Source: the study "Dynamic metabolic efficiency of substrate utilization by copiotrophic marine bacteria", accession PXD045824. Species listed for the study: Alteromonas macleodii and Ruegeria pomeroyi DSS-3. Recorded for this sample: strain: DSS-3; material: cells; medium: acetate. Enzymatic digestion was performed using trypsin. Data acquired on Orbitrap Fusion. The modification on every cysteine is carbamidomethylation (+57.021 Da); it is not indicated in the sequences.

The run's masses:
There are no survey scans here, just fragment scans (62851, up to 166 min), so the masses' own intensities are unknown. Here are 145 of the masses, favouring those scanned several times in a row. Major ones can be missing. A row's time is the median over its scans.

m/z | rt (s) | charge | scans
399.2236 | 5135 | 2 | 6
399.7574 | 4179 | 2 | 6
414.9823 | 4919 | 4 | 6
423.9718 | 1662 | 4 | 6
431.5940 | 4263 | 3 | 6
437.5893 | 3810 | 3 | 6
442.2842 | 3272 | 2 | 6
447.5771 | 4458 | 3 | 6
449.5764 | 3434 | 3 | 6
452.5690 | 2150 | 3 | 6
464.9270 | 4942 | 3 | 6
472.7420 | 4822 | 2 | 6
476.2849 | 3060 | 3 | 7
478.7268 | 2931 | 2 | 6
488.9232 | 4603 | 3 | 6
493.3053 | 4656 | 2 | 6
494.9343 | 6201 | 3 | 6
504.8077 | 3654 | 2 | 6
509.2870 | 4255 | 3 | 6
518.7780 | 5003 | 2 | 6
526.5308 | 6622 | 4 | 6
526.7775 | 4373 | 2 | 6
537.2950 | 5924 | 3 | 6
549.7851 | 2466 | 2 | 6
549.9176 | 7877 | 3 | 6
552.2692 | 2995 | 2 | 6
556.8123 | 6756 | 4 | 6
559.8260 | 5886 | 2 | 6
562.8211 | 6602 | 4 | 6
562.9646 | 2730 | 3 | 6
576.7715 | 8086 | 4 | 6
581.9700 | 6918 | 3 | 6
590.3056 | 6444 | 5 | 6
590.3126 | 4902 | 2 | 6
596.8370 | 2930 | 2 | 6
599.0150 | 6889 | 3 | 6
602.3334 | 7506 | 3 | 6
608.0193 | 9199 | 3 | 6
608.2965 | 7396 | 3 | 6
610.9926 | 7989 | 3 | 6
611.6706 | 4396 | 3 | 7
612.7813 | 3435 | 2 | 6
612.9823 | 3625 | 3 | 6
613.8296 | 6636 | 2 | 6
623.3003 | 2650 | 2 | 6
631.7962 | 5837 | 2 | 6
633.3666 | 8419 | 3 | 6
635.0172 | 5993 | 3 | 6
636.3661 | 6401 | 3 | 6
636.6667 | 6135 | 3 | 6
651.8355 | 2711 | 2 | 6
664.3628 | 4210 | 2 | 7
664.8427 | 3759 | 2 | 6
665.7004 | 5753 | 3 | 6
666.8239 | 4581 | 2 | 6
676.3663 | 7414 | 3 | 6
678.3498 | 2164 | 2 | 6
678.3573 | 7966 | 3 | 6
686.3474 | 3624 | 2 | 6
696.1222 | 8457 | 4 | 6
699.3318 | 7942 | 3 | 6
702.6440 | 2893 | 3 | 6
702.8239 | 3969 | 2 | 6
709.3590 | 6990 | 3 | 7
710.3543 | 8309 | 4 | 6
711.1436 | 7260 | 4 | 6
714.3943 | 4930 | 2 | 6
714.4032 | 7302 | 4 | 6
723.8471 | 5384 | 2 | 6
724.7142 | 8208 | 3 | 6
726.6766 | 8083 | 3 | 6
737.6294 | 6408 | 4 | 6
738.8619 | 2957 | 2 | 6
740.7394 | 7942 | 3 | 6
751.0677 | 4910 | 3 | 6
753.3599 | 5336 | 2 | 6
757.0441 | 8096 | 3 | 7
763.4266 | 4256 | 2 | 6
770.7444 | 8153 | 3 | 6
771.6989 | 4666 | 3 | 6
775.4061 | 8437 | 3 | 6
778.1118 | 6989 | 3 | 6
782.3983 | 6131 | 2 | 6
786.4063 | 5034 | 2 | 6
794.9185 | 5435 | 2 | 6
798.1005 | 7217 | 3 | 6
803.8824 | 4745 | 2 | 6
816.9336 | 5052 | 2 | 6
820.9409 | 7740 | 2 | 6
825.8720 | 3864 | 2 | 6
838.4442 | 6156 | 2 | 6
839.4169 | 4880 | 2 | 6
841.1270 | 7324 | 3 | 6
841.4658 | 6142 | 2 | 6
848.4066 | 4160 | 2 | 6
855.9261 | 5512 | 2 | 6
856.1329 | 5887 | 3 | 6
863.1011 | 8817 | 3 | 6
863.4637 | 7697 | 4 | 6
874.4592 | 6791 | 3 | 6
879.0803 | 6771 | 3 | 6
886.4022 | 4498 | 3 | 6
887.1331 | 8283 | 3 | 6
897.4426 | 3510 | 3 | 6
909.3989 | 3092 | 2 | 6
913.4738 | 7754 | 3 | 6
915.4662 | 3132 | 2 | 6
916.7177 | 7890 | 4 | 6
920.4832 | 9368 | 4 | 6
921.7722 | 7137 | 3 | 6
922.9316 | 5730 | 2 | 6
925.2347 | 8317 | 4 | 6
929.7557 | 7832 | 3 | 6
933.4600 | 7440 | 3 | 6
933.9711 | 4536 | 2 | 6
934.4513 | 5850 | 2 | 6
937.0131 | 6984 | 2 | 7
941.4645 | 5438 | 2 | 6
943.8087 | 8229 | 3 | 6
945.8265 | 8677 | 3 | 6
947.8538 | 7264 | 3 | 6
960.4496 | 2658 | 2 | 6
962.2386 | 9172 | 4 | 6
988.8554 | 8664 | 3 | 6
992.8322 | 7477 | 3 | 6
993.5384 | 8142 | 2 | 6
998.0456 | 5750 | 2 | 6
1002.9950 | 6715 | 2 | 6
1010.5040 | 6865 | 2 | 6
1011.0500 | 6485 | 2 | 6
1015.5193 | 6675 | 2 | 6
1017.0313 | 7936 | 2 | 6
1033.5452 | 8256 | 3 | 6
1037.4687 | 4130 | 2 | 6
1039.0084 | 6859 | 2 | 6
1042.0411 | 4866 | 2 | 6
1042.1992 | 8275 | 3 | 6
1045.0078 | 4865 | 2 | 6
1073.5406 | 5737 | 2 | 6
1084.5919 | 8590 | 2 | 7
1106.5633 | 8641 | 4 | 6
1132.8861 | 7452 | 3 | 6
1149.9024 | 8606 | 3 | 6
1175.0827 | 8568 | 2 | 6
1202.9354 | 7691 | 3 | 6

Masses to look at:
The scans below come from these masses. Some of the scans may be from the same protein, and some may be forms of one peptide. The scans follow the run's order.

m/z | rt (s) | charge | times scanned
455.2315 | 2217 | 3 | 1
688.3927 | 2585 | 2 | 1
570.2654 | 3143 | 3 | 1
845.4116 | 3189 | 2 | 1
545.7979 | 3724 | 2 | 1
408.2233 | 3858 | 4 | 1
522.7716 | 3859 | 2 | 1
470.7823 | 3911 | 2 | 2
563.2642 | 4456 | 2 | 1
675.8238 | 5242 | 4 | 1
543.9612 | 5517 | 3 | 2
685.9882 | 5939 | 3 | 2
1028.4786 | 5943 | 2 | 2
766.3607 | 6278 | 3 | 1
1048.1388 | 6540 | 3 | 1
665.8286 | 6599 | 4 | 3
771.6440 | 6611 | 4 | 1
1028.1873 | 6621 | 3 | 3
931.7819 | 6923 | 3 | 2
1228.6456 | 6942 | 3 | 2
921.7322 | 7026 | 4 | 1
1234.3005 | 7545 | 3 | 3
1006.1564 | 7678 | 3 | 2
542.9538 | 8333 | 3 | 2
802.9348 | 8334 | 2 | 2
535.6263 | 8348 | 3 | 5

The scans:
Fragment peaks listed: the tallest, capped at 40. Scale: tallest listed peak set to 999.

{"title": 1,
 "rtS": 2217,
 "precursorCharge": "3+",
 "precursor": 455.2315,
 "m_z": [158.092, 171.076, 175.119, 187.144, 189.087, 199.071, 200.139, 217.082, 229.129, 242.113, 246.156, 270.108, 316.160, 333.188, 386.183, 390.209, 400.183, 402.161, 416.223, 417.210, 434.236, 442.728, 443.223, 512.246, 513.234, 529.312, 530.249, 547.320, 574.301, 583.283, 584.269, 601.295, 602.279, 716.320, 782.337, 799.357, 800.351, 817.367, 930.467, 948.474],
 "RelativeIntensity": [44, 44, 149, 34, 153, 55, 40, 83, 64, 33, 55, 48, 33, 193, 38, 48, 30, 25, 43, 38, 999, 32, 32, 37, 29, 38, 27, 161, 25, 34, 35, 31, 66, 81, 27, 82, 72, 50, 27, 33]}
Marked peaks:
* 175.119 = y1 +R
* 246.156 = y2 +A
* 333.188 = y3 +S
* 434.236 = y4 +T
* 547.320 = y5 +L
* 948.474 = y9
* 574.301 = y11++ +AK
* 217.082 = b2 +DT
* 602.279 = b6
* 716.320 = b7 +N
* 817.367 = b8 +T
* 158.092 = y1-NH3
* 229.129 = y2-NH3
* 316.160 = y3-NH3
* 416.223 = y4-H2O
* 417.210 = y4-NH3
* 529.312 = y5-H2O
* 199.071 = b2-H2O
* 270.108 = b3-H2O
* 584.269 = b6-H2O
* 799.357 = b8-H2O
* 400.183 = b8-H2O++
* 189.087 = a2
* 200.139 = AK internal
* 402.161 = GENT internal
First choice: DTAKGENTLTSAR
ID confidence: 99%
Source protein: PA14 domain-containing protein (SPO3611, Q5LMF2)

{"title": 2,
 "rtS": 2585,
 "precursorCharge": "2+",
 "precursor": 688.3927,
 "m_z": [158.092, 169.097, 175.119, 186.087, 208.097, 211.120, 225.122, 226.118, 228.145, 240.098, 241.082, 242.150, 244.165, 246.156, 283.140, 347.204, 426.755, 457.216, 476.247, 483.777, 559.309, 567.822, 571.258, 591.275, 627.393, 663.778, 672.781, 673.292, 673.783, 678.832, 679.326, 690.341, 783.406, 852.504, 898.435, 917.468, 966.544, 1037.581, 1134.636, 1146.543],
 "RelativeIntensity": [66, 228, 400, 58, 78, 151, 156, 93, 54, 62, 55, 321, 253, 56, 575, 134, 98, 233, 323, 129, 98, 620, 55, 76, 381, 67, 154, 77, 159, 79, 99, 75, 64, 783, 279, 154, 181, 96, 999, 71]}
Marked peaks:
* 175.119 = y1 +R
* 627.393 = y6
* 852.504 = y8 +PQ
* 426.755 = y8++
* 966.544 = y9 +N
* 483.777 = y9++
* 1037.581 = y10 +A
* 1134.636 = y11 +P
* 567.822 = y11++
* 242.150 = b2 +LQ
* 158.092 = y1-NH3
* 559.309 = y11-NH3++
* 225.122 = b2-NH3
* 169.097 = PA internal
* 186.087 = AN internal
* 226.118 = QP internal
* 283.140 = PAN internal
First choice: LQPANPQPGGLKR
ID confidence: 99%
Source protein: PA14 domain-containing protein (SPO3611, Q5LMF2)
Another precursor seems to contribute: ARNDNLVDETAR, 2+, precursor 687.34. Ions: b2 228.145, y2 246.156, y3 347.204, b4 457.216, y4 476.247, b5 571.258, y5 591.275, y6 690.341, b7 783.406, b8 898.435, y8 917.468, y10 1146.543

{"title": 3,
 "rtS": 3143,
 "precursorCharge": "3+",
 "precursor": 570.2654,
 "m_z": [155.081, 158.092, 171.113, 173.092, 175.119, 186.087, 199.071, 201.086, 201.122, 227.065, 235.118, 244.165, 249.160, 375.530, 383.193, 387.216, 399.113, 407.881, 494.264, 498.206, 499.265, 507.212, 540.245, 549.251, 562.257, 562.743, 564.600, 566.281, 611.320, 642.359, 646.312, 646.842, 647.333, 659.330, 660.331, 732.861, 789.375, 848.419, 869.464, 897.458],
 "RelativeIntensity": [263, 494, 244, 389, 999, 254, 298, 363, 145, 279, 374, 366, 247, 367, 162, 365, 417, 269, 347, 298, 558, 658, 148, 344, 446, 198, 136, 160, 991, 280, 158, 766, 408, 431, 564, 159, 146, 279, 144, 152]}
Marked peaks:
* 175.119 = y1 +R
* 387.216 = y6++
* 494.264 = y8++ +VD
* 611.320 = y10++ +PH
* 646.842 = y11++ +A
* 732.861 = y13++ +GD
* 158.092 = y1-NH3
* 227.065 = b2-H2O
* 399.113 = b4-H2O
First choice: EDGDAPHVDLEAERR
ID confidence: 99%
Source protein: Phosphoribosylformylglycinamidine synthase subunit PurL (purL, Q5LS98)

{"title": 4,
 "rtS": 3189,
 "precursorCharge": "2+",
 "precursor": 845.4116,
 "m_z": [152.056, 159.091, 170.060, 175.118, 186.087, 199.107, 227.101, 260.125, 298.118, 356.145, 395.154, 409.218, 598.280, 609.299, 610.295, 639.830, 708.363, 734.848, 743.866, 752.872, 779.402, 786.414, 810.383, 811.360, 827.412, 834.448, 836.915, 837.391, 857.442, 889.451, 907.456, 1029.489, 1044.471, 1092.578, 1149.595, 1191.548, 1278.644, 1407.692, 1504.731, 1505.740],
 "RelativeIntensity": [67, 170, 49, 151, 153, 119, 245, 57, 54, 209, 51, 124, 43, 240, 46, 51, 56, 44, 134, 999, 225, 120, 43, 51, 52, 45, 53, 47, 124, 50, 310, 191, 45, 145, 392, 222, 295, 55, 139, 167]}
Marked peaks:
* 175.118 = y1 +R
* 409.218 = y3 +AY
* 609.299 = y5 +AE
* 708.363 = y6 +V
* 779.402 = y7 +A
* 907.456 = y8 +Q
* 1092.578 = y10 +GK
* 1149.595 = y11 +G
* 1278.644 = y12 +E
* 639.830 = y12++
* 1407.692 = y13 +E
* 1504.731 = y14 +P
* 752.872 = y14++
* 186.087 = b2 +AN
* 889.451 = y8-H2O
* 743.866 = y14-H2O++
* 395.154 = b4-NH3
* 199.107 = PE-CO internal
* 227.101 = PE internal
* 356.145 = PEE internal
* 598.280 = PEEGGK internal
* 1505.740 = y14 M+1
First choice: ANPEEGGKQAVAEAYR
ID confidence: 99%
Source protein: Phosphoribosylformylglycinamidine synthase subunit PurL (purL, Q5LS98)

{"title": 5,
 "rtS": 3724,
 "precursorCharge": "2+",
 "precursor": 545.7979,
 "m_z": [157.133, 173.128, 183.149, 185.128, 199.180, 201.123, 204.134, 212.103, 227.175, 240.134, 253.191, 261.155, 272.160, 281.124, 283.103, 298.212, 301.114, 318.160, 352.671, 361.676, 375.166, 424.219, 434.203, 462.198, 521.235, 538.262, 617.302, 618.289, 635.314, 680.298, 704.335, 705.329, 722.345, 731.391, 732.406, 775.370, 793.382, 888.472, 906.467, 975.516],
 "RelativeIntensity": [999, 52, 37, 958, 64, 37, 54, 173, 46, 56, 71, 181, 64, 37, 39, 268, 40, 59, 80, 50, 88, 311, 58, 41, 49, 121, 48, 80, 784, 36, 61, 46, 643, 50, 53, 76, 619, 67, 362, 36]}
Marked peaks:
* 204.134 = y2 +GK
* 261.155 = y3 +G
* 424.219 = y4 +Y
* 538.262 = y5 +N
* 635.314 = y6 +P
* 318.160 = y6++
* 722.345 = y7 +S
* 361.676 = y7++
* 793.382 = y8 +A
* 906.467 = y9 +L
* 185.128 = b2 +AL
* 298.212 = b3 +L
* 521.235 = y5-NH3
* 618.289 = y6-NH3
* 704.335 = y7-H2O
* 352.671 = y7-H2O++
* 775.370 = y8-H2O
* 157.133 = a2
* 199.180 = LL-CO internal
* 212.103 = PN internal
* 227.175 = LL internal
* 272.160 = LAS internal
* 375.166 = PNY internal
* 462.198 = SPNY internal
First choice: ALLASPNYGGK
ID confidence: 99%
Source protein: Phosphoribosylformylglycinamidine synthase subunit PurL (purL, Q5LS98)

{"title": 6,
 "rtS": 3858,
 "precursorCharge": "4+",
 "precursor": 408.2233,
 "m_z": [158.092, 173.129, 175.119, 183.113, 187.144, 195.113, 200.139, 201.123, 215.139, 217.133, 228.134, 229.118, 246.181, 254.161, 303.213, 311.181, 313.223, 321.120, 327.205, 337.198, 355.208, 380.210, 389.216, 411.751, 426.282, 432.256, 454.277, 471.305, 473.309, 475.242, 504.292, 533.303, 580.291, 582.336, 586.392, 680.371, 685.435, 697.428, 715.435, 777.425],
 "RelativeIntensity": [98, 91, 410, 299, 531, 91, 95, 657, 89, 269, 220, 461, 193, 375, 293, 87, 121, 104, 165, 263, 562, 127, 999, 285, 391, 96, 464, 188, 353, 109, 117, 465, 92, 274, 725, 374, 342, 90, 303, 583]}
Marked peaks:
* 175.119 = y1 +R
* 303.213 = y2 +K
* 432.256 = y3 +E
* 533.303 = y4 +T
* 680.371 = y5 +F
* 777.425 = y6 +P
* 389.216 = y6++
* 475.242 = y8++ +GD
* 254.161 = b2 +RP
* 355.208 = b3 +T
* 454.277 = b4 +V
* 582.336 = b5 +Q
* 158.092 = y1-NH3
* 380.210 = y6-H2O++
* 580.291 = y10-NH3++
* 337.198 = b3-H2O
* 426.282 = a4
* 173.129 = TV-CO internal
* 183.113 = TV-H2O internal
* 200.139 = VQ-CO internal
* 201.123 = TV internal
* 228.134 = VQ internal
* 327.205 = VQV internal
First choice: RPTVQVGDPFTEKR
ID confidence: 99%
Source protein: Phosphoribosylformylglycinamidine synthase subunit PurL (purL, Q5LS98)

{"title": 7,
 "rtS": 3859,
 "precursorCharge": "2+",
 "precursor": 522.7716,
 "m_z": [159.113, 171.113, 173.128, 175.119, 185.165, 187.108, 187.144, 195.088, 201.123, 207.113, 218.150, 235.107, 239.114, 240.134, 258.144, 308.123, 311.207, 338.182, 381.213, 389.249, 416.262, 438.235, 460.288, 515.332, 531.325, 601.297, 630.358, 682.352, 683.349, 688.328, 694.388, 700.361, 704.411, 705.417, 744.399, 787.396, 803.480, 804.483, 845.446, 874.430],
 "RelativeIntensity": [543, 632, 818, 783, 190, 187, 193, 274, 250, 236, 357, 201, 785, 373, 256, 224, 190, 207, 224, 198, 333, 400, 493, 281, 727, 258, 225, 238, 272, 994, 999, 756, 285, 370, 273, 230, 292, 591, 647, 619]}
Marked peaks:
* 218.150 = y2 +AK
* 381.213 = y3 +Y
* 438.235 = y4 +G
* 601.297 = y5 +Y
* 688.328 = y6 +S
* 787.396 = y7 +V
* 874.430 = y8 +S
* 171.113 = b2 +GL
* 258.144 = b3 +S
* 201.123 = y2-NH3
* 240.134 = b3-H2O
* 308.123 = SYG internal
First choice: GLSVSYGYAK
ID confidence: 99%
Source protein: PA14 domain-containing protein (SPO3611, Q5LMF2)
Another precursor seems to contribute: AGDTLKNPAYAATLR, 3+, precursor 521.28. Ions: y1 175.119, y3 389.249, y4 460.288, y5 531.325, y6 694.388, b7 700.361

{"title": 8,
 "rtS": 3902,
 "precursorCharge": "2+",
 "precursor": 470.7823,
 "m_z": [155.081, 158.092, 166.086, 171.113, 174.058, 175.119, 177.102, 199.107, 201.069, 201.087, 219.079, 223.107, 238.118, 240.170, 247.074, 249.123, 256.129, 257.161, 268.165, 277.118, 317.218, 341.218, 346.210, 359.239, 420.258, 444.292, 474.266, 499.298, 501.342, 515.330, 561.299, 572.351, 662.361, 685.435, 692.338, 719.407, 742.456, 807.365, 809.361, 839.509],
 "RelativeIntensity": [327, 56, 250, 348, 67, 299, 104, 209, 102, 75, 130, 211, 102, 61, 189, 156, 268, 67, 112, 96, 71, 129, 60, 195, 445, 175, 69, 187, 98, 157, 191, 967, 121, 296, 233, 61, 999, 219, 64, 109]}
Marked peaks:
* 175.119 = y1 +R
* 444.292 = y4 +GIV
* 515.330 = y5 +A
* 572.351 = y6 +G
* 685.435 = y7 +L
* 742.456 = y8 +G
* 839.509 = y9 +P
* 420.258 = y9++
* 199.107 = b2 +TP
* 256.129 = b3 +G
* 158.092 = y1-NH3
* 257.161 = y2-NH3
* 238.118 = b3-H2O
* 171.113 = a2
* 155.081 = PG internal
* 268.165 = PGL internal
* 341.218 = AGIV internal
First choice: TPGLGAGIVR
ID confidence: 99%
Source protein: Phosphoribosylformylglycinamidine synthase subunit PurL (purL, Q5LS98)
Another precursor seems to contribute: MDMSDIAR, 2+, precursor 469.71. Ions: b2 247.074, y3 359.239, y4 474.266, y5 561.299, y6 692.338, y7 807.365

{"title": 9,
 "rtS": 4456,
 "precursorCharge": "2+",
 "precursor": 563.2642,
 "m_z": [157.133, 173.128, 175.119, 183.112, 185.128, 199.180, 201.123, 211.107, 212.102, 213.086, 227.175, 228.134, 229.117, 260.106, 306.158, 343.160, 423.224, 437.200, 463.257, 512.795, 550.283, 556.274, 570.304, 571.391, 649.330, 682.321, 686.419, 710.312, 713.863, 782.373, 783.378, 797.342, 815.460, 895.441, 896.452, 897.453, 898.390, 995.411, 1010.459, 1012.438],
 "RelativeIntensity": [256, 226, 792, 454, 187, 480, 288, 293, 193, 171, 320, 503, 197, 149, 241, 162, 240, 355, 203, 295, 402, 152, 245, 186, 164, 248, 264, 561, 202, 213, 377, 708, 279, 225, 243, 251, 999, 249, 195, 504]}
Marked peaks:
* 175.119 = y1 +R
* 306.158 = y2 +M
* 437.200 = y3 +M
* 550.283 = y4 +L
* 710.312 = y5 +C
* 797.342 = y6 +S
* 898.390 = y7 +T
* 1012.438 = y8 +N
* 228.134 = b2 +LN
* 995.411 = y8-NH3
* 211.107 = b2-NH3
First choice: LNTSCLMMR
ID confidence: 99%
Source protein: PA14 domain-containing protein (SPO3611, Q5LMF2)
Another precursor seems to contribute: IDNVMQFEK, 2+, precursor 562.28. Ions: b2 229.117, b3 343.160, y3 423.224, y5 682.321, y8 1010.459

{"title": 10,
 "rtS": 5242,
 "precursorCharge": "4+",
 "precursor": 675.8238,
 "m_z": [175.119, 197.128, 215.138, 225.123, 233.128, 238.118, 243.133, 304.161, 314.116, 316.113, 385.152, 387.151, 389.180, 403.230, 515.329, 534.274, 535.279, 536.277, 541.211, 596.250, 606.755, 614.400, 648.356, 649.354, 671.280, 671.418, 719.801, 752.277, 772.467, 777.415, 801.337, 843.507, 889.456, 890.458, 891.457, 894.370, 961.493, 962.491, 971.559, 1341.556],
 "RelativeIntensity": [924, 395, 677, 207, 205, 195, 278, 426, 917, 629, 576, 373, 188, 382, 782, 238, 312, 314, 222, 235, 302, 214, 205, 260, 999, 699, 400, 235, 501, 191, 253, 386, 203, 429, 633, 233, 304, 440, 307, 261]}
Marked peaks:
* 175.119 = y1 +R
* 515.329 = y5
* 614.400 = y6 +V
* 671.418 = y7 +G
* 772.467 = y8 +T
* 843.507 = y9 +A
* 971.559 = y11 +GA
* 752.277 = b6
* 606.755 = b10++
* 1341.556 = b11 +E
* 671.280 = b11++
* 719.801 = b12++ +P
* 801.337 = b13++ +Y
* 596.250 = b15+++ +QG
* 541.211 = b9-H2O++
* 215.138 = IE-CO internal
* 225.123 = IE-H2O internal
* 243.133 = IE internal
* 389.180 = PYQ internal
First choice: M[Oxidation]ESHNHPSYIEPYQGAATGVGGILR
ID confidence: 98%
Source protein: Phosphoribosylformylglycinamidine synthase subunit PurL (purL, Q5LS98)

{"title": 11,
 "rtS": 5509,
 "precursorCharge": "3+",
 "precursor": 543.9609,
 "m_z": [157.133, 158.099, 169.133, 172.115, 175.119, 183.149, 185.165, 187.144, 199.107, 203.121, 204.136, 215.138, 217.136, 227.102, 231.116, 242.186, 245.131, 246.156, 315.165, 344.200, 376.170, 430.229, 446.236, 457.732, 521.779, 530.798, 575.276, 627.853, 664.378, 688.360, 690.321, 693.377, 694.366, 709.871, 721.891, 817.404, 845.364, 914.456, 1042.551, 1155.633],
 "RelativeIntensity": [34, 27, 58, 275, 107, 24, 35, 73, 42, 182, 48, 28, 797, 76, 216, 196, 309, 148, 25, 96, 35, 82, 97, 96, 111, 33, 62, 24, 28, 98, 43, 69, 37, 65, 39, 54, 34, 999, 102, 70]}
Marked peaks:
* 175.119 = y1 +R
* 246.156 = y2 +A
* 446.236 = y4 +AE
* 575.276 = y5 +E
* 688.360 = y6 +L
* 817.404 = y7 +E
* 914.456 = y8 +P
* 457.732 = y8++
* 1042.551 = y9 +K
* 521.779 = y9++
* 1155.633 = y10 +L
* 627.853 = y11++ +V
* 693.377 = y12++ +M
* 245.131 = b2 +ML
* 376.170 = b3 +M
* 217.136 = a2
* 199.107 = PE-CO internal
* 203.121 = MV-CO internal
* 227.102 = PE internal
* 231.116 = MV internal
* 242.186 = LK internal
* 344.200 = LMV internal
First choice: MLMVLKPELEAEAR
ID confidence: 99%
Source protein: Phosphoribosylformylglycinamidine synthase subunit PurL (purL, Q5LS98)

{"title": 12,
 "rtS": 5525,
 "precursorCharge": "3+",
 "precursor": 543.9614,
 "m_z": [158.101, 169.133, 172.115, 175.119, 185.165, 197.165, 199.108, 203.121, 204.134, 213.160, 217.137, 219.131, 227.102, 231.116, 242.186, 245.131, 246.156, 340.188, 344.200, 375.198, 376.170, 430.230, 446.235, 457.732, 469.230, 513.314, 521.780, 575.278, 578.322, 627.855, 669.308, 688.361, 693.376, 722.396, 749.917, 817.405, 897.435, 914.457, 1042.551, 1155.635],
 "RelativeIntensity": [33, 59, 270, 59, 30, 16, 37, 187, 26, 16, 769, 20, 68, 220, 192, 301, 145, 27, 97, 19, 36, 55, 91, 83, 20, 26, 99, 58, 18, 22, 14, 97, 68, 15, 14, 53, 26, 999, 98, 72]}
The same precursor as scan 11 and at about the same time. The peaks in common include scan 11's y7, y8, y8++, y9, y9++, y10, y11++ and y12++.
Marked peaks:
* 175.119 = y1 +R
* 246.156 = y2 +A
* 375.198 = y3 +E
* 446.235 = y4 +A
* 575.278 = y5 +E
* 688.361 = y6 +L
* 817.405 = y7 +E
* 914.457 = y8 +P
* 457.732 = y8++
* 1042.551 = y9 +K
* 521.780 = y9++
* 1155.635 = y10 +L
* 578.322 = y10++
* 627.855 = y11++ +V
* 693.376 = y12++ +M
* 749.917 = y13++ +L
* 245.131 = b2 +ML
* 376.170 = b3 +M
* 897.435 = y8-NH3
* 217.137 = a2
* 185.165 = VL-CO internal
* 199.108 = PE-CO internal
* 203.121 = MV-CO internal
* 213.160 = VL internal
* 227.102 = PE internal
* 231.116 = MV internal
* 242.186 = LK internal
* 340.188 = PEL internal
* 344.200 = LMV internal
* 469.230 = PELE internal
* 669.308 = PELEAE internal
First choice: MLMVLKPELEAEAR
ID confidence: 99%
Source protein: Phosphoribosylformylglycinamidine synthase subunit PurL (purL, Q5LS98)

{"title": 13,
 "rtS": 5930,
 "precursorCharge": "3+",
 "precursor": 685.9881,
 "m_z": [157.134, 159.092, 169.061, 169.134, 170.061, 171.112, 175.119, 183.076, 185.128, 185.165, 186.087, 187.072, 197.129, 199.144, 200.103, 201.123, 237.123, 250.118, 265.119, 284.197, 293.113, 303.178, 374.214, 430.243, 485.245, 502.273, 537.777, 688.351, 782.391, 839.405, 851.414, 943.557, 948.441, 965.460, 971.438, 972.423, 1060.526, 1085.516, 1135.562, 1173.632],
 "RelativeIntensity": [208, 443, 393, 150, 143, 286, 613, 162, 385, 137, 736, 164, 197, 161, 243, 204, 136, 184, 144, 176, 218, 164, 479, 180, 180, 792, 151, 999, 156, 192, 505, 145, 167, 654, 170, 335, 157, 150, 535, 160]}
Marked peaks:
* 175.119 = y1 +R
* 303.178 = y2 +Q
* 374.214 = y3 +A
* 502.273 = y4 +Q
* 688.351 = y5 +W
* 851.414 = y6 +Y
* 965.460 = y7 +N
* 1135.562 = y9 +GL
* 186.087 = b2 +GQ
* 485.245 = y4-NH3
* 169.061 = b2-NH3
* 171.112 = LG internal
* 187.072 = EG internal
* 200.103 = QA internal
* 201.123 = SL internal
* 265.119 = YE-CO internal
* 284.197 = LGL internal
* 293.113 = YE internal
* 159.092 = immonium W
First choice: GQYEGADSLGLNYWQAQR
ID confidence: 99%
Source protein: Glutamate/glutamine/aspartate/asparagine ABC transporter, permease protein (SPO0521, Q5LW22)

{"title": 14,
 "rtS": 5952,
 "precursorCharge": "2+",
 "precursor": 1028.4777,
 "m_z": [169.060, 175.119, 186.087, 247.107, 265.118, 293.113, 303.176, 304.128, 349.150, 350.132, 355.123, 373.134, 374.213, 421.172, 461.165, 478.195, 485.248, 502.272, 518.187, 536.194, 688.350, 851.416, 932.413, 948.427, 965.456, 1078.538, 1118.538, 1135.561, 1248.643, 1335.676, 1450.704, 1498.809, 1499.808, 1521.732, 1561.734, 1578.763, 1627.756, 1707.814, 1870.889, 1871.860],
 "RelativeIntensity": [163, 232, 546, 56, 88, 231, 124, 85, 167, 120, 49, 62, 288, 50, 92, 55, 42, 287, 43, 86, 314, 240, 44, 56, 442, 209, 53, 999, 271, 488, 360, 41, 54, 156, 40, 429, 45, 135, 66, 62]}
The same neutral mass as scan 13, in a different charge state and at about the same time. The peaks in common include scan 13's y1, y2, y3, y4, y5, y6, y7 and y9.
Marked peaks:
* 175.119 = y1 +R
* 303.176 = y2 +Q
* 374.213 = y3 +A
* 502.272 = y4 +Q
* 688.350 = y5 +W
* 851.416 = y6 +Y
* 965.456 = y7 +N
* 1078.538 = y8 +L
* 1135.561 = y9 +G
* 1248.643 = y10 +L
* 1335.676 = y11 +S
* 1450.704 = y12 +D
* 1521.732 = y13 +A
* 1578.763 = y14 +G
* 1707.814 = y15 +E
* 186.087 = b2 +GQ
* 349.150 = b3 +Y
* 478.195 = b4 +E
* 485.248 = y4-NH3
* 948.427 = y7-NH3
* 1118.538 = y9-NH3
* 1561.734 = y14-NH3
* 169.060 = b2-NH3
* 461.165 = b4-NH3
* 518.187 = b5-NH3
* 265.118 = YE-CO internal
* 293.113 = YE internal
* 350.132 = YEG internal
* 373.134 = EGAD internal
* 421.172 = QYE internal
First choice: GQYEGADSLGLNYWQAQR
ID confidence: 99%
Source protein: Glutamate/glutamine/aspartate/asparagine ABC transporter, permease protein (SPO0521, Q5LW22)

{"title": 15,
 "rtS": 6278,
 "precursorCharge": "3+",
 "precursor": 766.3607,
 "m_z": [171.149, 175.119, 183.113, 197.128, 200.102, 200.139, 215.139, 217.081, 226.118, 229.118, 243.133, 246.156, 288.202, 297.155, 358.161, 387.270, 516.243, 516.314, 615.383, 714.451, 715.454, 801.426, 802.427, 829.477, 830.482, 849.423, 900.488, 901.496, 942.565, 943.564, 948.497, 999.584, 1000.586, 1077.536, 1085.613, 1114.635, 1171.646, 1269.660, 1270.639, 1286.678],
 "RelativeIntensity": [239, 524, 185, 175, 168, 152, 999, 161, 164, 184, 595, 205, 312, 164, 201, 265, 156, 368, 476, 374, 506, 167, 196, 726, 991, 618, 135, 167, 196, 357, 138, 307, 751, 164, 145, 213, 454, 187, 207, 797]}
Marked peaks:
* 849.423 = y7
* 948.497 = y8 +V
* 1077.536 = y9 +E
First choice: QTCDSTIVSEVEVPQAGWYK
ID confidence: 60%
Alternative assignments: none of these - 40%
Source protein: PA14 domain-containing protein (SPO3611, Q5LMF2), if the peptide is right

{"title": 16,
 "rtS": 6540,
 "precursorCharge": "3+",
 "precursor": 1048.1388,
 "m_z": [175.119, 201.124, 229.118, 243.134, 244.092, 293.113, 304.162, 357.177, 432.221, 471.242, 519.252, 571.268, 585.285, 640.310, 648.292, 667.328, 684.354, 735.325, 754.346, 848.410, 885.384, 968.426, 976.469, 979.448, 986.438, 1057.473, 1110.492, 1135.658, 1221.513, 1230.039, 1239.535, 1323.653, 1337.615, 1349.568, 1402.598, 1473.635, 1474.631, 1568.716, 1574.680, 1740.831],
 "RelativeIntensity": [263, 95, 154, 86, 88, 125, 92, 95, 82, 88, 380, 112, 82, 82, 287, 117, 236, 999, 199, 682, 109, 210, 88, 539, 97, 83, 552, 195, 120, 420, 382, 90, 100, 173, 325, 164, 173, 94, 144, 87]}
Marked peaks:
* 175.119 = y1 +R
* 304.162 = y2 +E
* 432.221 = y3 +Q
* 519.252 = y4 +S
* 648.292 = y5 +E
* 735.325 = y6 +S
* 848.410 = y7 +L
* 979.448 = y8 +M
* 1110.492 = y9 +M
* 1239.535 = y10 +E
* 1402.598 = y11 +Y
* 1473.635 = y12 +A
* 1574.680 = y13 +T
* 1230.039 = y20++
* 229.118 = b2 +LD
* 471.242 = b4 +LE
* 585.285 = b5 +N
* 684.354 = b6 +V
* 1323.653 = b11
* 1740.831 = b15
* 1221.513 = y10-H2O
* 667.328 = b6-NH3
* 201.124 = a2
* 243.134 = LE internal
* 244.092 = EN internal
* 293.113 = YE internal
* 357.177 = LEN internal
* 754.346 = PQREEN internal
* 1474.631 = y12 M+1
First choice: LDLENVPQREENMTAYEMMLSESQER
ID confidence: 99%
Source protein: Phosphoribosylformylglycinamidine synthase subunit PurL (purL, Q5LS98)

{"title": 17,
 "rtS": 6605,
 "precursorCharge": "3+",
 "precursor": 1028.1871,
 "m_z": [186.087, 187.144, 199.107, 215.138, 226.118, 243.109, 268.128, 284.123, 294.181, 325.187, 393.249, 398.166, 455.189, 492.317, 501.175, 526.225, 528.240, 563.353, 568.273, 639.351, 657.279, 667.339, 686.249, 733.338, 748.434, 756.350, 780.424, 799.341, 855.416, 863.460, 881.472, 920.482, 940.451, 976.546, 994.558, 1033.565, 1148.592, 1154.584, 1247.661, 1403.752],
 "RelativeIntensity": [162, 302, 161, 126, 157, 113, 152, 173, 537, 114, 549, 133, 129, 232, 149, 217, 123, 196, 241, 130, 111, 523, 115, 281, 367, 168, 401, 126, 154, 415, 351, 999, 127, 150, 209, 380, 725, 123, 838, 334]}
Marked peaks:
* 294.181 = y2 +FK
* 393.249 = y3 +V
* 492.317 = y4 +V
* 563.353 = y5 +A
* 748.434 = y7 +GQ
* 863.460 = y8 +D
* 920.482 = y9 +G
* 1033.565 = y10 +I
* 1148.592 = y11 +D
* 1247.661 = y12 +V
* 1403.752 = y14 +GV
* 215.138 = b2 +TL
* 881.472 = b9
* 994.558 = b10 +I
* 1154.584 = b11 +C
* 976.546 = b10-H2O
* 187.144 = a2
* 186.087 = NA internal
* 199.107 = PT internal
* 226.118 = PQ internal
* 243.109 = NAG internal
* 284.123 = PGE internal
* 325.187 = PQV internal
* 398.166 = PGEN internal
* 526.225 = PGENAG internal
* 568.273 = PTSGPQ internal
First choice: TLPTSGPQVICGPGENAGVVDIGDGQAVVFK
ID confidence: 99%
Source protein: Phosphoribosylformylglycinamidine synthase subunit PurL (purL, Q5LS98)

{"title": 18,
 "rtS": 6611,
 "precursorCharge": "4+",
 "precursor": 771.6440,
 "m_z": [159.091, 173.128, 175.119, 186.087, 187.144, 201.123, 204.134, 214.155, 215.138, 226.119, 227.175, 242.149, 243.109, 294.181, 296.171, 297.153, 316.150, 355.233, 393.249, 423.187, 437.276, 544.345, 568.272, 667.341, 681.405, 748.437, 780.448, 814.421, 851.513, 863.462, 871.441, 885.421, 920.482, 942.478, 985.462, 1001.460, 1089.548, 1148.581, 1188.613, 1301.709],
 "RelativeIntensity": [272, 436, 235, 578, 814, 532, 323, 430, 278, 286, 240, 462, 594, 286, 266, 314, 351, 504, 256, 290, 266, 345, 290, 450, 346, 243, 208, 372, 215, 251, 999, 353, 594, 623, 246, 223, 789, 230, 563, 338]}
Marked peaks:
* 294.181 = y2 +FK
* 393.249 = y3 +V
* 748.437 = y7
* 863.462 = y8 +D
* 920.482 = y9 +G
* 215.138 = b2 +TL
* 187.144 = a2
First choice: TLPTSGPQVICGPGENAGVVDIGDGQAVVFK via the M+1 peak
ID confidence: 60%
Alternative assignments: none of these - 40%
Source protein: Phosphoribosylformylglycinamidine synthase subunit PurL (purL, Q5LS98), if the peptide is right

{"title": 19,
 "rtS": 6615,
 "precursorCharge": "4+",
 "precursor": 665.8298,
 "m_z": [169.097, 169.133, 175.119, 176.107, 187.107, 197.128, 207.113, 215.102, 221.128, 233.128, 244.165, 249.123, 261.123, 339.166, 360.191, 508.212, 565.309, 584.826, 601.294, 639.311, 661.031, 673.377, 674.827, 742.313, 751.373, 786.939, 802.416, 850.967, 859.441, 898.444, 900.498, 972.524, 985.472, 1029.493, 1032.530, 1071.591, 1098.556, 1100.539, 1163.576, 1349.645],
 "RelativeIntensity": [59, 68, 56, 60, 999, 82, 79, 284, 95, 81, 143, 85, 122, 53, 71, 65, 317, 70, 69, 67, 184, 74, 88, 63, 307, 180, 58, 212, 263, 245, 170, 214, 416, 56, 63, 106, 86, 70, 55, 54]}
Marked peaks:
* 244.165 = y2 +PK
* 565.309 = y5 +PSH
* 751.373 = y7 +GE
* 898.444 = y8 +F
* 985.472 = y9 +S
* 1098.556 = y10 +L
* 215.102 = b2 +DV
* 339.166 = y6-NH3++
* 187.107 = a2
* 221.128 = FT-CO internal
* 249.123 = FT internal
First choice: DVFTMGARPIASMNALSFGEPSHPK
ID confidence: 90%
Source protein: Phosphoribosylformylglycinamidine synthase subunit PurL (purL, Q5LS98)

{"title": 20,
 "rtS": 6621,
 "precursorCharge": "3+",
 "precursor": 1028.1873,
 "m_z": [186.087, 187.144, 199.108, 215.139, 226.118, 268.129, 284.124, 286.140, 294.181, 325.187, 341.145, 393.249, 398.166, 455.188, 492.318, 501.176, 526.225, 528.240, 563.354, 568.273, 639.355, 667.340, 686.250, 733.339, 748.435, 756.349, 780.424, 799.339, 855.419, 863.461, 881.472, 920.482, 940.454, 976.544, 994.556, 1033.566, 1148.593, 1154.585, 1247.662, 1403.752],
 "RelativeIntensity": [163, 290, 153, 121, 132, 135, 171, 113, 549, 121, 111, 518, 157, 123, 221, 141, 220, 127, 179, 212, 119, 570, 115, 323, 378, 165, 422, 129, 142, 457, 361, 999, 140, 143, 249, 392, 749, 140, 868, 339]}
The same precursor as scan 17 and at about the same time. Shared peaks include that scan's y5, y7, y8, y9, y10, y11, y12 and y14.
Marked peaks:
* 294.181 = y2 +FK
* 393.249 = y3 +V
* 492.318 = y4 +V
* 563.354 = y5 +A
* 748.435 = y7 +GQ
* 863.461 = y8 +D
* 920.482 = y9 +G
* 1033.566 = y10 +I
* 1148.593 = y11 +D
* 1247.662 = y12 +V
* 1403.752 = y14 +GV
* 215.139 = b2 +TL
* 881.472 = b9
* 994.556 = b10 +I
* 1154.585 = b11 +C
* 976.544 = b10-H2O
* 187.144 = a2
* 186.087 = NA internal
* 199.108 = PT internal
* 226.118 = PQ internal
* 268.129 = PTS-H2O internal
* 284.124 = PGE internal
* 286.140 = PTS internal
* 325.187 = PQV internal
* 341.145 = GPGE internal
* 398.166 = PGEN internal
* 526.225 = PGENAG internal
* 568.273 = PTSGPQ internal
First choice: TLPTSGPQVICGPGENAGVVDIGDGQAVVFK
ID confidence: 99%
Source protein: Phosphoribosylformylglycinamidine synthase subunit PurL (purL, Q5LS98)

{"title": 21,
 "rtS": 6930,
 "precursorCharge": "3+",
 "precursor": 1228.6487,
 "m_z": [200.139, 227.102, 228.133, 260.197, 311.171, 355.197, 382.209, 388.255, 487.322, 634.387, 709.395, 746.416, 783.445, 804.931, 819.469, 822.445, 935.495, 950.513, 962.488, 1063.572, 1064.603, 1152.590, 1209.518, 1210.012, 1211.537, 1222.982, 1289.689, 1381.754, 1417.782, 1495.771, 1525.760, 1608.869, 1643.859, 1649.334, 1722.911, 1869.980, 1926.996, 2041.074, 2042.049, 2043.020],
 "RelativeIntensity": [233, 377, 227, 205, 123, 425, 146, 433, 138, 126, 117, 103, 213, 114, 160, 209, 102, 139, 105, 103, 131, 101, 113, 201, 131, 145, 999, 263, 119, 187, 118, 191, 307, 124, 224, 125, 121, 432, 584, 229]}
Marked peaks:
* 260.197 = y2 +IK
* 388.255 = y4 +GA
* 487.322 = y5 +V
* 634.387 = y6 +F
* 819.469 = y8 +GQ
* 950.513 = y9 +M
* 1289.689 = y12 +PEI
* 1417.782 = y13 +K
* 709.395 = y13++
* 1643.859 = y15 +PE
* 822.445 = y15++
* 228.133 = b2 +NL
* 783.445 = b8
* 1381.754 = b14
* 1495.771 = b15 +N
* 1608.869 = b16 +L
* 804.931 = b16++
* 1722.911 = b17 +N
* 1869.980 = b18 +F
* 935.495 = b18++
* 1926.996 = b19 +G
* 1525.760 = b29++
* 311.171 = b3-H2O
* 382.209 = b4-H2O
* 200.139 = a2
* 1222.982 = precursor-NH3+++
* 227.102 = PE internal
* 355.197 = PEK internal
First choice: NLTAVGARPLATTDNLNFGNPEKPEIMGQFVGAIK
ID confidence: 99%
Source protein: Phosphoribosylformylglycinamidine synthase subunit PurL (purL, Q5LS98)

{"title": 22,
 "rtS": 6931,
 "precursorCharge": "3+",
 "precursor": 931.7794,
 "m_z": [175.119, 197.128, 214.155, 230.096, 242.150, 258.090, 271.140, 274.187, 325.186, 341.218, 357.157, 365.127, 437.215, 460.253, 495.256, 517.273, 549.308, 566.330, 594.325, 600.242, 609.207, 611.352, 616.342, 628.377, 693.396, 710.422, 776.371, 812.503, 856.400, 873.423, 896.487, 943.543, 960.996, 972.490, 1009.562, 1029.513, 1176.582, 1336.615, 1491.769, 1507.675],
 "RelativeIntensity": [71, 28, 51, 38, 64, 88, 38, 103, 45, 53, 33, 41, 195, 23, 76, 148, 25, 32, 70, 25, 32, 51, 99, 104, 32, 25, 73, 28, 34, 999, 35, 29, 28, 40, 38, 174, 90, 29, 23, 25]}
Marked peaks:
* 175.119 = y1 +R
* 274.187 = y2 +V
* 460.253 = y4 +GE
* 517.273 = y5 +G
* 616.342 = y6 +V
* 776.371 = y7 +C
* 873.423 = y8 +P
* 437.215 = y8++
* 972.490 = y9 +V
* 1029.513 = y10 +G
* 1176.582 = y11 +F
* 1336.615 = y12 +C
* 1507.675 = y14 +GN
* 242.150 = b2 +QL
* 341.218 = b3 +V
* 611.352 = b6 +NGV
* 710.422 = b7 +V
* 896.487 = b9 +EG
* 1009.562 = b10 +I
* 856.400 = y8-NH3
* 495.256 = b5-NH3
* 594.325 = b6-NH3
* 693.396 = b7-NH3
* 214.155 = a2
* 197.128 = VP internal
* 230.096 = PC-CO internal
* 258.090 = PC internal
* 271.140 = VNG internal
* 357.157 = VPC internal
* 365.127 = CFG internal
* 600.242 = PCVGGE internal
First choice: QLVNGVVEGIGGYGNCFGVPCVGGEVR
ID confidence: 90%
Source protein: Phosphoribosylformylglycinamidine synthase subunit PurL (purL, Q5LS98)

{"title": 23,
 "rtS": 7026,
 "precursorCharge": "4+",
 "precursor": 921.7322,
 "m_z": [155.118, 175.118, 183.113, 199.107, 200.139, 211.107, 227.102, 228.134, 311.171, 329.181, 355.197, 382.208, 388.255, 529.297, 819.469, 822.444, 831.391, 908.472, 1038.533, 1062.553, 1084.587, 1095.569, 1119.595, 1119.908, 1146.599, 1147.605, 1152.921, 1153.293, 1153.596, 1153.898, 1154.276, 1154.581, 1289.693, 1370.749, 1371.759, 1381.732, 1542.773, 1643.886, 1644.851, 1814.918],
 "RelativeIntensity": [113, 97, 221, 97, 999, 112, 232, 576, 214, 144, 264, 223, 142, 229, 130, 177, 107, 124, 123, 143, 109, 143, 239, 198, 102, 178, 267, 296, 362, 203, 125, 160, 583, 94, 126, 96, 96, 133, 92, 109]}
The same neutral mass as scan 21, in a different charge state, but 2 min later. The peaks in common include that scan's b2, b14, y4, y8, y12, y15 and y15++.
Marked peaks:
* 388.255 = y4
* 819.469 = y8
* 1289.693 = y12
* 1643.886 = y15 +PEK
* 822.444 = y15++
* 1814.918 = y17 +GN
* 1038.533 = y19++ +NF
* 1062.553 = y30+++
* 1095.569 = y31+++ +V
* 1152.921 = y33+++ +TA
* 228.134 = b2 +NL
* 329.181 = b3 +T
* 1381.732 = b14
* 211.107 = b2-NH3
* 311.171 = b3-H2O
* 382.208 = b4-H2O
* 200.139 = a2
* 199.107 = PE-CO internal
* 227.102 = PE internal
* 355.197 = PEK internal
First choice: NLTAVGARPLATTDNLNFGNPEKPEIMGQFVGAIK
ID confidence: 90%
Source protein: Phosphoribosylformylglycinamidine synthase subunit PurL (purL, Q5LS98)

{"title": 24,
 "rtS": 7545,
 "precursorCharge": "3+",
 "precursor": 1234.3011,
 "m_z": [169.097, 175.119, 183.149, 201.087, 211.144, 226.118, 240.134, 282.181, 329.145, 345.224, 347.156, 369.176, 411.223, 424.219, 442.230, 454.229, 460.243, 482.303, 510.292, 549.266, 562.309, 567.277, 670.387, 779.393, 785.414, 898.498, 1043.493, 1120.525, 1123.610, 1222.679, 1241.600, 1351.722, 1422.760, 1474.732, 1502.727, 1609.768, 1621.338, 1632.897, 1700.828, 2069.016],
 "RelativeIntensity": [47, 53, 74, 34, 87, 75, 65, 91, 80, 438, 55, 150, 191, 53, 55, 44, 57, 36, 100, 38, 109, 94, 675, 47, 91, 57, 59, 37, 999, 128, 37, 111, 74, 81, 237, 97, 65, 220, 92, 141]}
Marked peaks:
* 175.119 = y1 +R
* 345.224 = y3 +GL
* 670.387 = y6 +PID
* 785.414 = y7 +D
* 898.498 = y8 +I
* 1123.610 = y10 +PQ
* 562.309 = y10++
* 1222.679 = y11 +V
* 1351.722 = y12 +E
* 1422.760 = y13 +A
* 1632.897 = y15 +PL
* 460.243 = b5
* 1120.525 = b10
* 1502.727 = b13 +PWV
* 1700.828 = b15 +PT
* 1621.338 = b30++
* 442.230 = b5-H2O
* 1474.732 = a13
* 169.097 = AP internal
* 183.149 = PL-CO internal
* 201.087 = AE internal
* 211.144 = PL internal
* 226.118 = PQ internal
* 240.134 = PAA internal
* 282.181 = PLA internal
* 347.156 = SSTA internal
* 369.176 = PAAE internal
* 411.223 = AEPL internal
* 454.229 = EVPQ internal
* 510.292 = PLAEV internal
* 567.277 = PTPAAE internal
First choice: LSSTAPEYDRPWVPTPAAEPLAEVPQIDPIDGLR
ID confidence: 90%
Source protein: Phosphoribosylformylglycinamidine synthase subunit PurL (purL, Q5LS98)

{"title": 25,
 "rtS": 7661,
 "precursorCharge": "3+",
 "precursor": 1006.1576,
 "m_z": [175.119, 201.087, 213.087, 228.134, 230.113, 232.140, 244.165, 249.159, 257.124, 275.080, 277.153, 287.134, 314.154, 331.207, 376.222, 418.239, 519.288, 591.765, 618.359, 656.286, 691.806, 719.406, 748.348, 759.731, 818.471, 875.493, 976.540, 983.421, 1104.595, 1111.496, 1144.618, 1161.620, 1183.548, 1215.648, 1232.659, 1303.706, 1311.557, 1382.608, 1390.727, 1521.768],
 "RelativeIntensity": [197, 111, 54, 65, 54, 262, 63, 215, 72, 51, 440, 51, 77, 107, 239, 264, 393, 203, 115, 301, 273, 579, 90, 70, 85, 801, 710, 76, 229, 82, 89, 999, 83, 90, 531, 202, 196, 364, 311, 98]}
Marked peaks:
* 175.119 = y1 +R
* 232.140 = y2 +G
* 331.207 = y3 +V
* 418.239 = y4 +S
* 519.288 = y5 +T
* 618.359 = y6 +V
* 719.406 = y7 +T
* 818.471 = y8 +V
* 875.493 = y9 +G
* 976.540 = y10 +T
* 1104.595 = y11 +Q
* 1161.620 = y12 +G
* 1232.659 = y13 +A
* 1303.706 = y14 +A
* 1390.727 = y15 +S
* 1521.768 = y16 +M
* 277.153 = b2 +YL
* 376.222 = b3 +V
* 983.421 = b8
* 1111.496 = b9 +Q
* 1311.557 = b11 +AE
* 1382.608 = b12 +A
* 249.159 = a2
* 201.087 = AE internal
* 230.113 = QT internal
* 257.124 = AGQ internal
* 275.080 = CN internal
* 287.134 = GQT internal
First choice: YLVACNFDQAEALMSAAGQTGVTVTSVGR
ID confidence: 99%
Source protein: Phosphoribosylformylglycinamidine synthase subunit PurL (purL, Q5LS98)

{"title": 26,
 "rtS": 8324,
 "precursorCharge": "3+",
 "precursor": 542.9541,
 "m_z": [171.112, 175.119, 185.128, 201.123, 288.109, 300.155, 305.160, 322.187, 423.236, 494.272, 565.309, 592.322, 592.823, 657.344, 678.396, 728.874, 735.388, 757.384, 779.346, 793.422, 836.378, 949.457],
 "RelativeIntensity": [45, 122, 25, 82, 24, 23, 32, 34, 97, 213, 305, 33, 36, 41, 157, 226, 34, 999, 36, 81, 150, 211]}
Marked peaks:
* 175.119 = y1 +R
* 322.187 = y2 +F
* 423.236 = y3 +T
* 494.272 = y4 +A
* 565.309 = y5 +A
* 678.396 = y6 +L
* 793.422 = y7 +D
* 728.874 = y14++
* 757.384 = y15++ +G
* 171.112 = b2 +IG
* 949.457 = b10
* 305.160 = y2-NH3
* 185.128 = AL internal
* 300.155 = LAD internal
First choice: IGGSEALLADLAATFR plus a sodium ion in place of a proton (+21.982 Da), site not determined
ID confidence: 90%
Source protein: Phosphoribosylformylglycinamidine synthase subunit PurL (purL, Q5LS98)

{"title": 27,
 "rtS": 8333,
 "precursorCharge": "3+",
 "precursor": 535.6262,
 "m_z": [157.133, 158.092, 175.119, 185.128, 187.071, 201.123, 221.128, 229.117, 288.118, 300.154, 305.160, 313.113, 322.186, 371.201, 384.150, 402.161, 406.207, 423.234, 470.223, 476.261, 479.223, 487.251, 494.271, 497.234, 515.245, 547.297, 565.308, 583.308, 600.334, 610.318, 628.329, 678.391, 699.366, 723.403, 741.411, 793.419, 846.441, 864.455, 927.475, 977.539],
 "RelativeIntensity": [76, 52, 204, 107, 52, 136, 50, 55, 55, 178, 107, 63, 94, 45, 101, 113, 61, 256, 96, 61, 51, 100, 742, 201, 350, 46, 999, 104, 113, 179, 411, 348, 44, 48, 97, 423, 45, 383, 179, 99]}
Relative to scan 26, the neutral mass is about 21.98 Da lighter. Shared peaks include that scan's y1, y2, y3, y4, y5, y6 and y7. Moved by the same mass: that scan's b10 to 927.475.
Marked peaks:
* 175.119 = y1 +R
* 322.186 = y2 +F
* 423.234 = y3 +T
* 494.271 = y4 +A
* 565.308 = y5 +A
* 678.391 = y6 +L
* 793.419 = y7 +D
* 864.455 = y8 +A
* 977.539 = y9 +L
* 515.245 = b6
* 628.329 = b7 +L
* 741.411 = b8 +L
* 927.475 = b10 +AD
* 158.092 = y1-NH3
* 305.160 = y2-NH3
* 406.207 = y3-NH3
* 476.261 = y4-H2O
* 547.297 = y5-H2O
* 846.441 = y8-H2O
* 497.234 = b6-H2O
* 610.318 = b7-H2O
* 723.403 = b8-H2O
* 487.251 = a6
* 600.334 = a7
* 157.133 = AL-CO internal
* 185.128 = AL internal
* 187.071 = AD internal
* 201.123 = DL-CO internal
* 229.117 = DL internal
* 288.118 = SEA internal
* 300.154 = LAD internal
First choice: IGGSEALLADLAATFR
ID confidence: 99%
Source protein: Phosphoribosylformylglycinamidine synthase subunit PurL (purL, Q5LS98)

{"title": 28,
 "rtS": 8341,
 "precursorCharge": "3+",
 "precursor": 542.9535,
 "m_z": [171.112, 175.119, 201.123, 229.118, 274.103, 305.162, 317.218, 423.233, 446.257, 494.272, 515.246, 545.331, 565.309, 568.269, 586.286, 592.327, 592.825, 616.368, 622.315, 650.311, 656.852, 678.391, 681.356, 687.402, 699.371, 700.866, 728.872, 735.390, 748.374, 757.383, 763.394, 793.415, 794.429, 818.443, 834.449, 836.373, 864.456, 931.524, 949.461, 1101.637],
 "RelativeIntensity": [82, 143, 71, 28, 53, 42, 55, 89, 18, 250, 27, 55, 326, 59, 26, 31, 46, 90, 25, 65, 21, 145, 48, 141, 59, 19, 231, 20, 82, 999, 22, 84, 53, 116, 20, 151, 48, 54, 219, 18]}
Same neutral mass and time as scan 26, whose b10, y3, y4, y5, y6, y7, y14++ and y15++ recur. So it is probably the same peptide, though this scan can't settle it alone.
Marked peaks: -
First choice: no reliable match

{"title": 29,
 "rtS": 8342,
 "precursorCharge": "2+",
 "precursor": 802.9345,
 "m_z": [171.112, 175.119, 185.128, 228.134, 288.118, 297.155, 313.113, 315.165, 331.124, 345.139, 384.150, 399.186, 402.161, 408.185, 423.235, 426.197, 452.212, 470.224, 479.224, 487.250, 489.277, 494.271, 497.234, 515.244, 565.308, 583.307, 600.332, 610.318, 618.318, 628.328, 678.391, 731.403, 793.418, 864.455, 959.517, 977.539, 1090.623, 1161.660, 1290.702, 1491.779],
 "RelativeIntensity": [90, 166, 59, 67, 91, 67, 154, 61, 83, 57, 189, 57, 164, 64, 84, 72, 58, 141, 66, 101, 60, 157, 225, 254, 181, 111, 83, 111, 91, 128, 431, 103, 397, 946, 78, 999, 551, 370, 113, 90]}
The same neutral mass as scan 27, in a different charge state and at about the same time. Shared peaks include that scan's y1, y3, y4, y5, y6, y7, y8 and y9.
Marked peaks:
* 175.119 = y1 +R
* 423.235 = y3 +TF
* 494.271 = y4 +A
* 565.308 = y5 +A
* 678.391 = y6 +L
* 793.418 = y7 +D
* 864.455 = y8 +A
* 977.539 = y9 +L
* 489.277 = y9++
* 1090.623 = y10 +L
* 1161.660 = y11 +A
* 1290.702 = y12 +E
* 1491.779 = y15 +GGS
* 171.112 = b2 +IG
* 228.134 = b3 +G
* 315.165 = b4 +S
* 515.244 = b6 +EA
* 628.328 = b7 +L
* 297.155 = b4-H2O
* 426.197 = b5-H2O
* 497.234 = b6-H2O
* 610.318 = b7-H2O
* 487.250 = a6
* 600.332 = a7
* 185.128 = AL internal
* 288.118 = SEA internal
* 331.124 = GGSE internal
* 345.139 = GSEA internal
First choice: IGGSEALLADLAATFR
ID confidence: 99%
Source protein: Phosphoribosylformylglycinamidine synthase subunit PurL (purL, Q5LS98)

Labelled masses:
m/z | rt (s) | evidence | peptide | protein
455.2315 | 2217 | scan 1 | DTAKGENTLTSAR | PA14 domain-containing protein (Q5LMF2)
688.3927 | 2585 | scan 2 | LQPANPQPGGLKR | PA14 domain-containing protein (Q5LMF2)
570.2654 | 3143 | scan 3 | EDGDAPHVDLEAERR | purL
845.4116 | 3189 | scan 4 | ANPEEGGKQAVAEAYR | purL
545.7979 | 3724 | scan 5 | ALLASPNYGGK | purL
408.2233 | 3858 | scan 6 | RPTVQVGDPFTEKR | purL
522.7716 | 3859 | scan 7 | GLSVSYGYAK | PA14 domain-containing protein (Q5LMF2)
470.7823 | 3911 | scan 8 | TPGLGAGIVR | purL
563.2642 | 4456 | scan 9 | LNTSCLMMR | PA14 domain-containing protein (Q5LMF2)
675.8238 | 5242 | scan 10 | M[Oxidation]ESHNHPSYIEPYQGAATGVGGILR | purL
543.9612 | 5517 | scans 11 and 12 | MLMVLKPELEAEAR | purL
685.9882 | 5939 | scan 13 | GQYEGADSLGLNYWQAQR | Glutamate/glutamine/aspartate/asparagine ABC transporter, permease protein (Q5LW22)
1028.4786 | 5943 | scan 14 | GQYEGADSLGLNYWQAQR | Glutamate/glutamine/aspartate/asparagine ABC transporter, permease protein (Q5LW22)
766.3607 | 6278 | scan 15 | QTCDSTIVSEVEVPQAGWYK (uncertain) | PA14 domain-containing protein (Q5LMF2), if the peptide is right
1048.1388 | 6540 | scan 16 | LDLENVPQREENMTAYEMMLSESQER | purL
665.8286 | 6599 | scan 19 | DVFTMGARPIASMNALSFGEPSHPK | purL
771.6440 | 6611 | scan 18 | TLPTSGPQVICGPGENAGVVDIGDGQAVVFK via the M+1 peak (uncertain) | purL, if the peptide is right
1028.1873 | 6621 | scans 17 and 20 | TLPTSGPQVICGPGENAGVVDIGDGQAVVFK | purL
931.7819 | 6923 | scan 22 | QLVNGVVEGIGGYGNCFGVPCVGGEVR | purL
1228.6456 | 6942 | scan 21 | NLTAVGARPLATTDNLNFGNPEKPEIMGQFVGAIK | purL
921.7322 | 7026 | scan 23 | NLTAVGARPLATTDNLNFGNPEKPEIMGQFVGAIK | purL
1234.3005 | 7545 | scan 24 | LSSTAPEYDRPWVPTPAAEPLAEVPQIDPIDGLR | purL
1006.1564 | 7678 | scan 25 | YLVACNFDQAEALMSAAGQTGVTVTSVGR | purL
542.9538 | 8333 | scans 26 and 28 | IGGSEALLADLAATFR with a sodium ion in place of a proton (+21.982 Da) (unlocalised) | purL
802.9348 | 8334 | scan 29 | IGGSEALLADLAATFR | purL
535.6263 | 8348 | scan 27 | IGGSEALLADLAATFR | purL

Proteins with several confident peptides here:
- Scans 1, 2, 7 and 9: 4 peptides of PA14 domain-containing protein (SPO3611, Q5LMF2). These scans cover residues 27-49, 81-93 and 167-175 of its 193 residues. Scan 15 may belong here too.
- Scans 3, 4, 5, 6, 8, 10, 11, 12, 16, 17, 19, 20, 21, 22, 23, 24, 25, 26, 27 and 29: 15 peptides of Phosphoribosylformylglycinamidine synthase subunit PurL (purL, Q5LS98). These scans cover residues 59-139, 142-168, 234-247, 289-328, 367-411, 429-438, 459-509, 590-604, 660-688 and 696-711 of its 719 residues. Scan 18 may belong here too.